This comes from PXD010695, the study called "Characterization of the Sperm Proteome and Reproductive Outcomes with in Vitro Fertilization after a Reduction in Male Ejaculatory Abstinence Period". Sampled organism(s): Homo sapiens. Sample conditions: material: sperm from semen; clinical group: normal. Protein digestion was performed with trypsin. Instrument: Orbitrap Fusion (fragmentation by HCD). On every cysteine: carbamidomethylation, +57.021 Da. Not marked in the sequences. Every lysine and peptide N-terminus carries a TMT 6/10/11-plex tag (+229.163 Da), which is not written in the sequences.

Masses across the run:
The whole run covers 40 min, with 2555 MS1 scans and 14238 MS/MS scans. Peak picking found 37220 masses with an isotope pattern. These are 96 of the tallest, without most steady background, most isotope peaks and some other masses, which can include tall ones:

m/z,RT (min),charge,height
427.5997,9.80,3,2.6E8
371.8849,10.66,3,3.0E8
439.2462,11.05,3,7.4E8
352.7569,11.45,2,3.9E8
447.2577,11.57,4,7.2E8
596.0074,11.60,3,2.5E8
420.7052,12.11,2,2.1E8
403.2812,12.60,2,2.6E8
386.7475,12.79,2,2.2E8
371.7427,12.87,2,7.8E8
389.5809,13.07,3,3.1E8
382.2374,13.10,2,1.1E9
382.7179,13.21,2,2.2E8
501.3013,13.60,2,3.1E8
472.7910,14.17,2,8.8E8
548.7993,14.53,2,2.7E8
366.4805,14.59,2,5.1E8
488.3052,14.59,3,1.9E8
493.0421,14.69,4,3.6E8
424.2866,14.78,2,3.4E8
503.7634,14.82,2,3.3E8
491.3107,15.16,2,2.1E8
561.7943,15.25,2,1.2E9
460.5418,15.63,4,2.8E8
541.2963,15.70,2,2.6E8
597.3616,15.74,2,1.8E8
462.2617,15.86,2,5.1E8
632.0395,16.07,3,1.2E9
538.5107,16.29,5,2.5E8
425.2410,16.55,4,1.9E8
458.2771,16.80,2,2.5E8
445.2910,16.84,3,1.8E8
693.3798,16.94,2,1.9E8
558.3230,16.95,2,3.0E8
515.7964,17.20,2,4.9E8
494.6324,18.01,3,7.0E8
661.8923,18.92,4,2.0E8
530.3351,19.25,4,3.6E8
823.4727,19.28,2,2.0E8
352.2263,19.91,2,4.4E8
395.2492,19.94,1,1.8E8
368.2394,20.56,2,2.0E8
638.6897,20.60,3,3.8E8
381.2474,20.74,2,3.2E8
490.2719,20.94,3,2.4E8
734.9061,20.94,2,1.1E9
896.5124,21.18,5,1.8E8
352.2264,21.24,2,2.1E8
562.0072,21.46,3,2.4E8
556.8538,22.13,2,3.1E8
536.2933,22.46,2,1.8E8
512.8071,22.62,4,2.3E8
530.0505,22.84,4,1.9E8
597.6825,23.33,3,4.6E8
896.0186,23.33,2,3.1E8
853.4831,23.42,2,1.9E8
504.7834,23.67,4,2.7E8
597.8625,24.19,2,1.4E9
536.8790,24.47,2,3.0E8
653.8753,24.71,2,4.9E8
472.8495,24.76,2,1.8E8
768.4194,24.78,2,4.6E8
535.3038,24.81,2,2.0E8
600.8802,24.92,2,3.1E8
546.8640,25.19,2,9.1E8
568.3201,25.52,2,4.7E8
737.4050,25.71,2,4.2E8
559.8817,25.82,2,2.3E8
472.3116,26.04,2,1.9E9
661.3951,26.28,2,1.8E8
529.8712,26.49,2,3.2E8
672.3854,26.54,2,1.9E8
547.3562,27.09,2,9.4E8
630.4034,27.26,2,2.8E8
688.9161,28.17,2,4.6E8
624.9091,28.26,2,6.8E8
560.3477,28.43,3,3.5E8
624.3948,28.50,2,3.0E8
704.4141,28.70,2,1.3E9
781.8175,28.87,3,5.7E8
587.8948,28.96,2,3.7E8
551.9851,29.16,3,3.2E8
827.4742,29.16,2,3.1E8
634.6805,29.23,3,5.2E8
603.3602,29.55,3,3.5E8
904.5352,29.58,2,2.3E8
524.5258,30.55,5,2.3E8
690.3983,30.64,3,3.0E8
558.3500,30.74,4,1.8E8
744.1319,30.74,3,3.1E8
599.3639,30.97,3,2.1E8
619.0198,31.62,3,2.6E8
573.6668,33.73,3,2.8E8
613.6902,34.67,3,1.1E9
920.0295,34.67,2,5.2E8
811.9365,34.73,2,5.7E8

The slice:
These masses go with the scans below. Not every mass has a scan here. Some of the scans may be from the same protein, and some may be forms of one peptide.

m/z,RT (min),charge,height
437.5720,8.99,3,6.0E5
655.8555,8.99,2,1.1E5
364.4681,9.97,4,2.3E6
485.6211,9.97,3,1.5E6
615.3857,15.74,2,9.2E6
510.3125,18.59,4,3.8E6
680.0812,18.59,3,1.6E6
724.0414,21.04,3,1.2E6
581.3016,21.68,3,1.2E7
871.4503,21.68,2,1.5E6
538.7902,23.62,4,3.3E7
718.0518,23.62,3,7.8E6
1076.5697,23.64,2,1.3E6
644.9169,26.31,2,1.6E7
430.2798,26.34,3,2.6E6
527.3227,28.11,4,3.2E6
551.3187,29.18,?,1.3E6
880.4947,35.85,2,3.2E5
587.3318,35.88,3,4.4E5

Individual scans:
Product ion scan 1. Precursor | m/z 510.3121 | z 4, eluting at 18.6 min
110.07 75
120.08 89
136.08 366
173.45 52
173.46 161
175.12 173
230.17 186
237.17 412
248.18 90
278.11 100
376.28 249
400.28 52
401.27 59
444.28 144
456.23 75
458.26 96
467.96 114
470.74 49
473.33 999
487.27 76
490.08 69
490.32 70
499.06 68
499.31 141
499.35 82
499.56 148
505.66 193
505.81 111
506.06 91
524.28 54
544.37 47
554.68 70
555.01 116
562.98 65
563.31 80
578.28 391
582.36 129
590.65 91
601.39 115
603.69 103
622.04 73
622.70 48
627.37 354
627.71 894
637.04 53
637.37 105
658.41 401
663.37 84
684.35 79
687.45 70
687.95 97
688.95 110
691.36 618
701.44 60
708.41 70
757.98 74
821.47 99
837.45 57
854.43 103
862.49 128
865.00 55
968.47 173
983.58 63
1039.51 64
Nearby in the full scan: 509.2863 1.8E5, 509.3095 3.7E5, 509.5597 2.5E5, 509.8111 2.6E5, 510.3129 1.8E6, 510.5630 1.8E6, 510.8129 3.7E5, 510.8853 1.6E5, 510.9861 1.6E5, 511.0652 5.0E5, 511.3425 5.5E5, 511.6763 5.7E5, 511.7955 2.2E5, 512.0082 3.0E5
Rank 1: AKKGEEALFTTR
Probability: 99%
Source protein: Translocation protein SEC62 (SEC62, Q99442)
Peak labels:
y1 +R 175.12
y4 +FTT 524.28
y5 +L 637.37
y6 +A 708.41
y7 +E 837.45
b5+++ 401.27
b6+++ +E 444.28
b7++ +A 701.44
b7+++ 467.96
b8++ +L 757.98
b8+++ 505.66
b9+++ +F 554.68
precursor-H2O++++ 505.81
precursor-NH3++++ 506.06
imm(F) 120.08
cleaved tag 230.17
b9+++ isotope 555.01

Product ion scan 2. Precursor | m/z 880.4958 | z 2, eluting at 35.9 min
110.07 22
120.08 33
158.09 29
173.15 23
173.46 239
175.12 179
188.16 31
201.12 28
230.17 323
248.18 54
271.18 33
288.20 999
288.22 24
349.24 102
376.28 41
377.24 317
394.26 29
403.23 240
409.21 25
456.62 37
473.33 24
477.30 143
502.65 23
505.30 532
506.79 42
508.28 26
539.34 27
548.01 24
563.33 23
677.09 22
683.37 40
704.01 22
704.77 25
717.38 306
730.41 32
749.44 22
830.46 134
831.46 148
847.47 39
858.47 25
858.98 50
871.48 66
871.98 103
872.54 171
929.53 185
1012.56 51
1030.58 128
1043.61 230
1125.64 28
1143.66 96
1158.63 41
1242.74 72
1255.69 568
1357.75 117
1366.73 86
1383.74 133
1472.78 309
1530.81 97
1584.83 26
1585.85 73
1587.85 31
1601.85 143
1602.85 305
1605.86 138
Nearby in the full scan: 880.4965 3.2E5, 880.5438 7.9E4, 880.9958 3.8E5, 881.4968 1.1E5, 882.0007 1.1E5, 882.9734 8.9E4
Rank 1: FQPDLVTIVDDLR
Probability: 99%
Source protein: Ubiquitin carboxyl-terminal hydrolase 24 (USP24, Q9UPU5)
Peak labels:
y1 +R 175.12
y2 +L 288.20
y3 +D 403.23
y6 +IVD 730.41
y7 +T 831.46
y9 +LV 1043.61
y10 +D 1158.63
y11 +P 1255.69
y12 +Q 1383.74
b1 +F 377.24
b2 +Q 505.30
b4 +PD 717.38
b5 +L 830.46
b6 +V 929.53
b7 +T 1030.58
b8 +I 1143.66
b9 +V 1242.74
b10 +D 1357.75
b11 +D 1472.78
b12 +L 1585.85
y1-NH3 158.09
y2-NH3 271.18
y12-NH3 1366.73
y12-H2O++ 683.37
b7-H2O 1012.56
b8-H2O 1125.64
a1 349.24
a2 477.30
precursor-H2O++ 871.48
precursor-NH3++ 871.98
internal-VT 201.12
imm(F) 120.08
cleaved tag 230.17

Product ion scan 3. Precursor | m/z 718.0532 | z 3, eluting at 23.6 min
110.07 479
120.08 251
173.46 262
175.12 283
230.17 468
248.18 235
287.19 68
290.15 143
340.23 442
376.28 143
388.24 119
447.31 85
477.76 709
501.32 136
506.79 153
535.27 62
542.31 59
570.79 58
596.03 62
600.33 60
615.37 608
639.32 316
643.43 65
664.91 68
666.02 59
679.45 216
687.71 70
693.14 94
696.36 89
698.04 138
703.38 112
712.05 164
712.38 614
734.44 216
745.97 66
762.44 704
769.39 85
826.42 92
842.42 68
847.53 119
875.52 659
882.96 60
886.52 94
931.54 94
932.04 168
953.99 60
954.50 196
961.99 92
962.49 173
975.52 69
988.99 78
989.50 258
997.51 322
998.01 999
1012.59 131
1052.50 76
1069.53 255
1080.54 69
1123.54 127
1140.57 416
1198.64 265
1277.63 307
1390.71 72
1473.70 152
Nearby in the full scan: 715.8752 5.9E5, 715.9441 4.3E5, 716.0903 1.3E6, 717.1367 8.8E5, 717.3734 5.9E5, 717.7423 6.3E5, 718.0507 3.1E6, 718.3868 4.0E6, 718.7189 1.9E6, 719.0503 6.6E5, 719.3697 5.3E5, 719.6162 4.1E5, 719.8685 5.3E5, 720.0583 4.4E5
Rank 1: GTINFLHADCDKFR
Probability: 99%
Source protein: Endoplasmic reticulum resident protein 44 (ERP44, Q9BS26)
Peak labels:
y1 +R 175.12
y3 +KF 679.45
y3++ 340.23
y5 +CD 954.50
y5++ 477.76
y6 +D 1069.53
y6++ 535.27
y7 +A 1140.57
y7++ 570.79
y8 +H 1277.63
y8++ 639.32
y9 +L 1390.71
y10++ +F 769.39
y11++ +N 826.42
y12++ +I 882.96
b1 +G 287.19
b2 +T 388.24
b3 +I 501.32
b4 +N 615.37
b5 +F 762.44
b6 +L 875.52
b7++ +H 506.79
b8++ +A 542.31
b9 +D 1198.64
b11 +CD 1473.70
y6-NH3 1052.50
y7-NH3 1123.54
a5 734.44
a6 847.53
precursor-H2O+++ 712.05
precursor-NH3+++ 712.38
imm(H) 110.07
imm(F) 120.08
cleaved tag 230.17

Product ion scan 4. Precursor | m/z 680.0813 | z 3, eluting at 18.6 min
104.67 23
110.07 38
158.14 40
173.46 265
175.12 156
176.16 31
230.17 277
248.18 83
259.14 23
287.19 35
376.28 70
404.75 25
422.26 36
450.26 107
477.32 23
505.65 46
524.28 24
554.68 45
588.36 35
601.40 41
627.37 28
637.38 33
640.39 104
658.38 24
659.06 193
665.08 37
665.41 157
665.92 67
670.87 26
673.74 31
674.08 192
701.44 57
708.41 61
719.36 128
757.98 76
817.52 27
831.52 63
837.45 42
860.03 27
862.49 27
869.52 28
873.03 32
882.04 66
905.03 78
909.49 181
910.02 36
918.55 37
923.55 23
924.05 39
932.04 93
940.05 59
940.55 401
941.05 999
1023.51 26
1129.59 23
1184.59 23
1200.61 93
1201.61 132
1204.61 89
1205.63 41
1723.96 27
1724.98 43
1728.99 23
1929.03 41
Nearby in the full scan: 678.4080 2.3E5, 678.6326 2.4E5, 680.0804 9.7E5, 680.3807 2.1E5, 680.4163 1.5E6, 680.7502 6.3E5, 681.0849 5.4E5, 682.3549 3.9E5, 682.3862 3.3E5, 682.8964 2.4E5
The same neutral mass as scan 1, in a different charge state and at about the same time. Shared peaks include that scan's b7++, b8++, y1, y4, y6 and y7.
Rank 1: AKKGEEALFTTR
Probability: 99%
Source protein: Translocation protein SEC62 (SEC62, Q99442)
Peak labels:
y1 +R 175.12
y4 +FTT 524.28
y6 +AL 708.41
y7 +E 837.45
y9 +GE 1023.51
y11++ +KK 869.52
b5++ 601.40
b6++ +E 665.92
b7++ +A 701.44
b8++ +L 757.98
b9++ +F 831.52
b10++ +T 882.04
y2-NH3 259.14
b10-H2O++ 873.03
b11-H2O++ 923.55
b11-NH3++ 924.05
precursor-H2O+++ 674.08
cleaved tag 230.17

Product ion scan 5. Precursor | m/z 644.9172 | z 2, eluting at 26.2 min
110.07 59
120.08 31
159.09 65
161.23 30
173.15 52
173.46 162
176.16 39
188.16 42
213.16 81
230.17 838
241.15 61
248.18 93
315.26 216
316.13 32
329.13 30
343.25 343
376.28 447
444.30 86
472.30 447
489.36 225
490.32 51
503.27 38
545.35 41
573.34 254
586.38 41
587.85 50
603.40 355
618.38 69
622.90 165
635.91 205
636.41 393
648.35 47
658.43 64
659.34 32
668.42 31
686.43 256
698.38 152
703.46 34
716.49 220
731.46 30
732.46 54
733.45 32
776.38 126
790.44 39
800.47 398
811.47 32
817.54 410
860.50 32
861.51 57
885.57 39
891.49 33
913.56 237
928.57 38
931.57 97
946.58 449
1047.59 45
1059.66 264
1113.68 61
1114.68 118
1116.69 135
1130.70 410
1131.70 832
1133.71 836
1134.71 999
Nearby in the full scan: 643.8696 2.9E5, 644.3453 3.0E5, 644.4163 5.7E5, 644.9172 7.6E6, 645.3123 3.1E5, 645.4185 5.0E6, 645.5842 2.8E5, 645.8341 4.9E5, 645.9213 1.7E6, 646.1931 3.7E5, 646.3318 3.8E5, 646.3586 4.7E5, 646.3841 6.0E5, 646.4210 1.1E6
Rank 1: LETLNLK
Probability: 99%
Source protein: Leucine-rich repeat-containing protein 23 (LRRC23, Q53EV4)
Peak labels:
y1 +K 376.28
y2 +L 489.36
y3 +N 603.40
y4 +L 716.49
y5 +T 817.54
y6 +E 946.58
b1 +L 343.25
b2 +E 472.30
b3 +T 573.34
b4 +L 686.43
b5 +N 800.47
b6 +L 913.56
y3-NH3 586.38
y6-H2O 928.57
b4-H2O 668.42
a1 315.26
a2 444.30
a3 545.35
a4 658.43
a6 885.57
precursor-H2O++ 635.91
precursor-NH3++ 636.41
cleaved tag 230.17

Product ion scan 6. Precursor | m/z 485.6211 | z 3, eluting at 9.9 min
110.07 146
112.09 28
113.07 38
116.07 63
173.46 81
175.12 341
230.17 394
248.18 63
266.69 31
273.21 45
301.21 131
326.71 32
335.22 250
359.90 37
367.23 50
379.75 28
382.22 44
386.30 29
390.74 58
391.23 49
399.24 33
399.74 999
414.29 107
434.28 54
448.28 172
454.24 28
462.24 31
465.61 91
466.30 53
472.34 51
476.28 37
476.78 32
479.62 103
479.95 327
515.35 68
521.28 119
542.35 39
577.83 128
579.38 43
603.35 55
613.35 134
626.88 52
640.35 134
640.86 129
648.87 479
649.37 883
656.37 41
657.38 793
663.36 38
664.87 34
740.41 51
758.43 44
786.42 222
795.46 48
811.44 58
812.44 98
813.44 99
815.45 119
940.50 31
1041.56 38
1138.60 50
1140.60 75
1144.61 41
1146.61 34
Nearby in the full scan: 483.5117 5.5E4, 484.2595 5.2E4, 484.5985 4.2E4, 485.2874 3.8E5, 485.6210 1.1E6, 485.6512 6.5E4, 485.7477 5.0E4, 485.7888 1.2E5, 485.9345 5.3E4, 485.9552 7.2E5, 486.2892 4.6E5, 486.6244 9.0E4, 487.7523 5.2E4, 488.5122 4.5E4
Rank 1: AIAGDEHKR
Probability: 99%
Source protein: Serine/threonine-protein phosphatase 5 (PPP5C, P53041)
Peak labels:
y1 +R 175.12
y2++ +K 266.69
y3++ +H 335.22
y4++ +E 399.74
y7 +AGD 1041.56
y7++ 521.28
y8++ +I 577.83
b1 +A 301.21
b2 +I 414.29
b4 +AG 542.35
b5 +D 657.38
b6 +E 786.42
b7++ +H 462.24
y2-NH3 515.35
y3-NH3++ 326.71
y4-H2O++ 390.74
y4-NH3++ 391.23
a1 273.21
a2 386.30
a6 758.43
precursor-H2O+++ 479.62
precursor-NH3+++ 479.95
imm(H) 110.07
imm(R-NH3) 112.09
cleaved tag 230.17

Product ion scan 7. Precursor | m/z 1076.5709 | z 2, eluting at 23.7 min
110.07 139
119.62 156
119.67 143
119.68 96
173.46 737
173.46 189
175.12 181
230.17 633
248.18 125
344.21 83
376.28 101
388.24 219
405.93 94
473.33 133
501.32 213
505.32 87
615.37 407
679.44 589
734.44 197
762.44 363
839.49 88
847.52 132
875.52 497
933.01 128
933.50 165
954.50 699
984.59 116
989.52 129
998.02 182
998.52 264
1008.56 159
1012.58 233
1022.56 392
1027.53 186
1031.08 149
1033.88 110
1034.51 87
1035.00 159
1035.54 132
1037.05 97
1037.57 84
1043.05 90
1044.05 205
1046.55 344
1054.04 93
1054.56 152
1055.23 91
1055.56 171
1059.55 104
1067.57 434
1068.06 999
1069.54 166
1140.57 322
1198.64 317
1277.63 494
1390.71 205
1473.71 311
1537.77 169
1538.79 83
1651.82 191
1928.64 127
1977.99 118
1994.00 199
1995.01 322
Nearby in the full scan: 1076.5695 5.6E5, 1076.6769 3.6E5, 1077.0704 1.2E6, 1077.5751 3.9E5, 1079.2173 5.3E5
The same neutral mass as scan 3, in a different charge state and at about the same time. Shared peaks include scan 3's b11, y1, y3, y5, y6, y7, y8 and y9.
Rank 1: GTINFLHADCDKFR
Probability: 99%
Source protein: Endoplasmic reticulum resident protein 44 (ERP44, Q9BS26)
Peak labels:
y1 +R 175.12
y3 +KF 679.44
y5 +CD 954.50
y6 +D 1069.54
y7 +A 1140.57
y8 +H 1277.63
y9 +L 1390.71
y10 +F 1537.77
y11 +N 1651.82
b2 +GT 388.24
b3 +I 501.32
b4 +N 615.37
b5 +F 762.44
b6 +L 875.52
b7 +H 1012.58
b9 +AD 1198.64
b11 +CD 1473.71
b13++ +KF 989.52
a3 473.33
a5 734.44
a6 847.52
a7 984.59
precursor-H2O++ 1067.57
precursor-NH3++ 1068.06
imm(H) 110.07
cleaved tag 230.17

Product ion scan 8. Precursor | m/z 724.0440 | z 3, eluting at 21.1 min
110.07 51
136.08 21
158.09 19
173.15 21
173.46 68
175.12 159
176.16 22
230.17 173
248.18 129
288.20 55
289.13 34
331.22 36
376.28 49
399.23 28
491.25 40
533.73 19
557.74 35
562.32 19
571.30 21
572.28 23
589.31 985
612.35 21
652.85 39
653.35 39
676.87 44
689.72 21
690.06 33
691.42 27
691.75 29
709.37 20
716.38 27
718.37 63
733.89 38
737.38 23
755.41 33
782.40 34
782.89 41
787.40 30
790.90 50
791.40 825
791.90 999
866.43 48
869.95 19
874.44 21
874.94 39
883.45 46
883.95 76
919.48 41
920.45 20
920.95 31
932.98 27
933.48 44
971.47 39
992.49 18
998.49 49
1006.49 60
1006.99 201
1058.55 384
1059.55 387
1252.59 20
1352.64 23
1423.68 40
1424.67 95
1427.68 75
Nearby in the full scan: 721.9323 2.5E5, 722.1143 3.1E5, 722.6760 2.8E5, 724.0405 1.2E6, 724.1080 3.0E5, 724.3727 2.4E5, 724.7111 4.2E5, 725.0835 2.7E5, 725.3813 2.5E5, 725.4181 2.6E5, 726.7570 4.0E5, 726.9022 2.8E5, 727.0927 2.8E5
Rank 1: TCVFEKENDPSVMR
Probability: 90%
Source protein: Acetyl-CoA carboxylase 1 (ACACA, Q13085)
Peak labels:
y1 +R 175.12
y5 589.31
y9++ 652.85
y11++ +FE 790.90
y13++ +CV 920.45
b1 +T 331.22
b2 +C 491.25
b4 +VF 737.38
b5 +E 866.43
b6++ +K 612.35
b7++ +E 676.87
b8++ +N 733.89
b9++ +D 791.40
b11++ +PS 883.45
b12++ +V 932.98
y1-NH3 158.09
y2-NH3 289.13
y5-H2O 571.30
y5-NH3 572.28
b9-H2O++ 782.40
b9-NH3++ 782.89
b11-H2O++ 874.44
a3 562.32
precursor-NH3+++ 718.37
internal-KEND 716.38
cleaved tag 230.17
y9++ isotope 653.35
b9++ isotope 791.90
b11-H2O++ isotope 874.94
b11++ isotope 883.95
y13++ isotope 920.95
b12++ isotope 933.48

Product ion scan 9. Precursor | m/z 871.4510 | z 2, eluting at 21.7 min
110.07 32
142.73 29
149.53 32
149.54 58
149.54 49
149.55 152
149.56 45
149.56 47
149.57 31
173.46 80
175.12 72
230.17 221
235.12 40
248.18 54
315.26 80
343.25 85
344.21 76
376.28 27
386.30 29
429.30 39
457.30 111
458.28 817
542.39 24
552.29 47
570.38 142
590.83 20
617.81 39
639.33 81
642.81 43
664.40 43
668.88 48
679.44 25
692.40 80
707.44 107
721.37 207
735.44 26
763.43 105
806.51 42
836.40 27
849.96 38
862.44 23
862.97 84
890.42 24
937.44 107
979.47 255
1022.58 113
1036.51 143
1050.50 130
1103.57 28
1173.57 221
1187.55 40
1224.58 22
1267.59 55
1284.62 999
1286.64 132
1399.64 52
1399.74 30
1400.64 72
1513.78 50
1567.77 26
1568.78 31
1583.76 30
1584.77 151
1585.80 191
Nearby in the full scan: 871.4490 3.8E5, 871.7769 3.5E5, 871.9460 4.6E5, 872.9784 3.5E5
Rank 1: IDPHAPNEMLYGR
Probability: 99%
Source protein: Glutathione S-transferase LANCL1 (LANCL1, O43813)
Peak labels:
y1 +R 175.12
y5 639.33
y8 +PNE 979.47
y9 +A 1050.50
y10 +H 1187.55
y11 +P 1284.62
y11++ 642.81
y12 +D 1399.64
b1 +I 343.25
b2 +D 458.28
b4 +PH 692.40
b5 +A 763.43
b8 +PNE 1103.57
b8++ 552.29
b9++ +M 617.81
b12 +LYG 1567.77
y11-NH3 1267.59
a1 315.26
a4 664.40
a5 735.44
precursor-H2O++ 862.44
internal-PH 235.12
imm(H) 110.07
cleaved tag 230.17
y12 isotope 1400.64
b12 isotope 1568.78
Probable second peptide in the scan: NLLHVTDTGVGMTR, charge 2, m/z 871.98; its peaks: b2 457.30, b3 570.38, b4 707.44, y7 721.37, b5 806.51, y8 836.40, y9 937.44, b7 1022.58, y10 1036.51, y11 1173.57, y13 1399.74

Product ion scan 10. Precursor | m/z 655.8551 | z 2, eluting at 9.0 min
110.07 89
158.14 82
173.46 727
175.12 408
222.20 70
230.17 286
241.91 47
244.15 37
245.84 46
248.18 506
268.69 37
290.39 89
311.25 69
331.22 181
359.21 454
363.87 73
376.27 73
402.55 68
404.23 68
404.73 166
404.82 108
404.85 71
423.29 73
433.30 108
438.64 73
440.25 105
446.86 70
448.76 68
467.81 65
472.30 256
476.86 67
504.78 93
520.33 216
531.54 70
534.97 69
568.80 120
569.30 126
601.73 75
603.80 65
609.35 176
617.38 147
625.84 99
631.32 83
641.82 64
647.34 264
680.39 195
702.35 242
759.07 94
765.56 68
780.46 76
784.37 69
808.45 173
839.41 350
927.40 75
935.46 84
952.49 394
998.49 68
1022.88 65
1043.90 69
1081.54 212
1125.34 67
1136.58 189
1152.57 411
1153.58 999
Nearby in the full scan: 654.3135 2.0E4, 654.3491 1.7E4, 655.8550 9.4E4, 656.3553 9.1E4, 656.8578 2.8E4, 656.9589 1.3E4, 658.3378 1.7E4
Rank 1: ELHAQAQER
Probability: 99%
Source protein: IQ calmodulin-binding motif-containing protein 1 (IQCB1, Q15051)
Peak labels:
y1 +R 175.12
y5 631.32
y6 +A 702.35
y7 +H 839.41
y8 +L 952.49
b1 +E 359.21
b2 +L 472.30
b3 +H 609.35
b4 +A 680.39
b5 +Q 808.45
b5++ 404.73
b6++ +A 440.25
b8 +QE 1136.58
b8++ 568.80
y8-NH3 935.46
a1 331.22
a5 780.46
precursor-NH3++ 647.34
imm(H) 110.07
cleaved tag 230.17
b8++ isotope 569.30

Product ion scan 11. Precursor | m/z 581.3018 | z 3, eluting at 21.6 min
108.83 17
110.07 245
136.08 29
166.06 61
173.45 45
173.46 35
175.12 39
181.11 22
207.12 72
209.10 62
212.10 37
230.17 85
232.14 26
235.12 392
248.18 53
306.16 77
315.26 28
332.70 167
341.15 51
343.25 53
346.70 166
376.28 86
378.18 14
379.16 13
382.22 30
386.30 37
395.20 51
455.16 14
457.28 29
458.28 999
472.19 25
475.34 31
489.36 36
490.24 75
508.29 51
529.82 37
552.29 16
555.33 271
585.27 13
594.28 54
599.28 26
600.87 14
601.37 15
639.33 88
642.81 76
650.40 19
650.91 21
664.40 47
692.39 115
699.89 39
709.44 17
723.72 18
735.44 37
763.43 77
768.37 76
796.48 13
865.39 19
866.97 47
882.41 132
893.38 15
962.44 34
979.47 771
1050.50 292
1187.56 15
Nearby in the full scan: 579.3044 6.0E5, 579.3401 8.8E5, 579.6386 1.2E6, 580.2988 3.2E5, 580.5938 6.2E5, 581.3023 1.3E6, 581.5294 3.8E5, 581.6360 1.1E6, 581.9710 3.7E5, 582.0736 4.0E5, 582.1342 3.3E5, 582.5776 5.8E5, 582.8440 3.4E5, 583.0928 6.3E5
The same neutral mass as scan 9, in a different charge state and at about the same time. Shared peaks include scan 9's b5, b8++, y1, y5, y8, y9, y10 and y11++.
Rank 1: IDPHAPNEMLYGR
Probability: 99%
Source protein: Glutathione S-transferase LANCL1 (LANCL1, O43813)
Peak labels:
y1 +R 175.12
y2 +G 232.14
y3 +Y 395.20
y4 +L 508.29
y5 +M 639.33
y6 +E 768.37
y7 +N 882.41
y8 +P 979.47
y8++ 490.24
y9 +A 1050.50
y10 +H 1187.56
y10++ 594.28
y11++ +P 642.81
b1 +I 343.25
b2 +D 458.28
b3 +P 555.33
b4 +H 692.39
b4++ 346.70
b5 +A 763.43
b5++ 382.22
b8++ +PNE 552.29
y3-NH3 378.18
y7-NH3 865.39
y8-NH3 962.44
a1 315.26
a4 664.40
a5 735.44
internal-HA-CO 181.11
internal-PH-CO 207.12
internal-HA 209.10
internal-PN 212.10
internal-PH 235.12
internal-PHA 306.16
internal-PNE 341.15
internal-PNEM 472.19
internal-PNEML 585.27
imm(H) 110.07
imm(Y) 136.08
cleaved tag 230.17

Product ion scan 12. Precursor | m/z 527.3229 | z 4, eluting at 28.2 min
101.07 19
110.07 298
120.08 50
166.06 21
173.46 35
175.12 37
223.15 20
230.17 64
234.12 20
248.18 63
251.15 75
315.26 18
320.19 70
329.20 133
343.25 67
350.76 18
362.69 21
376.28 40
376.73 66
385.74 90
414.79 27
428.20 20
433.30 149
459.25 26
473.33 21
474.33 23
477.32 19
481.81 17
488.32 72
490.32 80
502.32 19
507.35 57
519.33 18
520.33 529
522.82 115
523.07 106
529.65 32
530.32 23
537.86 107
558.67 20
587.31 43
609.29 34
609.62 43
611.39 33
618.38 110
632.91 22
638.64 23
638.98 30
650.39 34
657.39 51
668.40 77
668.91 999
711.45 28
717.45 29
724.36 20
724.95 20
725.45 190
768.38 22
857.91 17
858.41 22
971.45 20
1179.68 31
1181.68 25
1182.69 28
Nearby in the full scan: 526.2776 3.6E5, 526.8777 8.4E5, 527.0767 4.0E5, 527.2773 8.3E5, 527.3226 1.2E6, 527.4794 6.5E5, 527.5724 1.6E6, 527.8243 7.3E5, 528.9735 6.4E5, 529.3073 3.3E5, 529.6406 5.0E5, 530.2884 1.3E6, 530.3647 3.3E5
Rank 1: LKQFVFDLHSGK
Probability: 99%
Source protein: Endoplasmic reticulum resident protein 44 (ERP44, Q9BS26)
Peak labels:
y1 +K 376.28
y2 +G 433.30
y3 +S 520.33
y4 +H 657.39
y4++ 329.20
y5++ +L 385.74
b1 +L 343.25
b2++ +K 350.76
b3++ +Q 414.79
b4++ +F 488.32
b5++ +V 537.86
b6++ +F 611.39
b7++ +D 668.91
b8++ +L 725.45
b9+++ +H 529.65
b10+++ +S 558.67
y3-H2O 502.32
y4-H2O++ 320.19
y5-H2O++ 376.73
a1 315.26
precursor-H2O++++ 522.82
precursor-NH3++++ 523.07
internal-LH-CO 223.15
internal-LH 251.15
imm(Q) 101.07
imm(H) 110.07
imm(F) 120.08
cleaved tag 230.17

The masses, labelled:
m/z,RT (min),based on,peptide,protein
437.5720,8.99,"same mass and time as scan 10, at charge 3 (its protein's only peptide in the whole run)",ELHAQAQER,IQCB1 (rests on one peptide)
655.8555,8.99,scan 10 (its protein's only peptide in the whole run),ELHAQAQER,IQCB1 (rests on one peptide)
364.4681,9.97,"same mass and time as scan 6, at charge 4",AIAGDEHKR,PPP5C
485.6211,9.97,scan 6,AIAGDEHKR,PPP5C
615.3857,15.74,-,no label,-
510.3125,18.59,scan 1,AKKGEEALFTTR,SEC62
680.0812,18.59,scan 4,AKKGEEALFTTR,SEC62
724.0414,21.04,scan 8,TCVFEKENDPSVMR,ACACA
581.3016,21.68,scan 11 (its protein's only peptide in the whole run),IDPHAPNEMLYGR,LANCL1 (rests on one peptide)
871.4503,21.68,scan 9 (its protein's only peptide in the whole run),IDPHAPNEMLYGR,LANCL1 (rests on one peptide)
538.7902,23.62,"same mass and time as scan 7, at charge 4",GTINFLHADCDKFR,ERP44
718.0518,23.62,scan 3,GTINFLHADCDKFR,ERP44
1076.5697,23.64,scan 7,GTINFLHADCDKFR,ERP44
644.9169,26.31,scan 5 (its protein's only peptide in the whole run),LETLNLK,LRRC23 (rests on one peptide)
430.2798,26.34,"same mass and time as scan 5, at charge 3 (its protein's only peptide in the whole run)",LETLNLK,LRRC23 (rests on one peptide)
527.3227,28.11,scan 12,LKQFVFDLHSGK,ERP44
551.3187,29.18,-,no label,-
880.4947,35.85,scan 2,FQPDLVTIVDDLR,USP24
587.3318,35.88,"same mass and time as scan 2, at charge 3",FQPDLVTIVDDLR,USP24

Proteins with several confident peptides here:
- Scans 3, 7 and 12: 2 peptides of Endoplasmic reticulum resident protein 44 (ERP44, Q9BS26). These scans cover residues 292-305 and 344-355 of its 406 residues.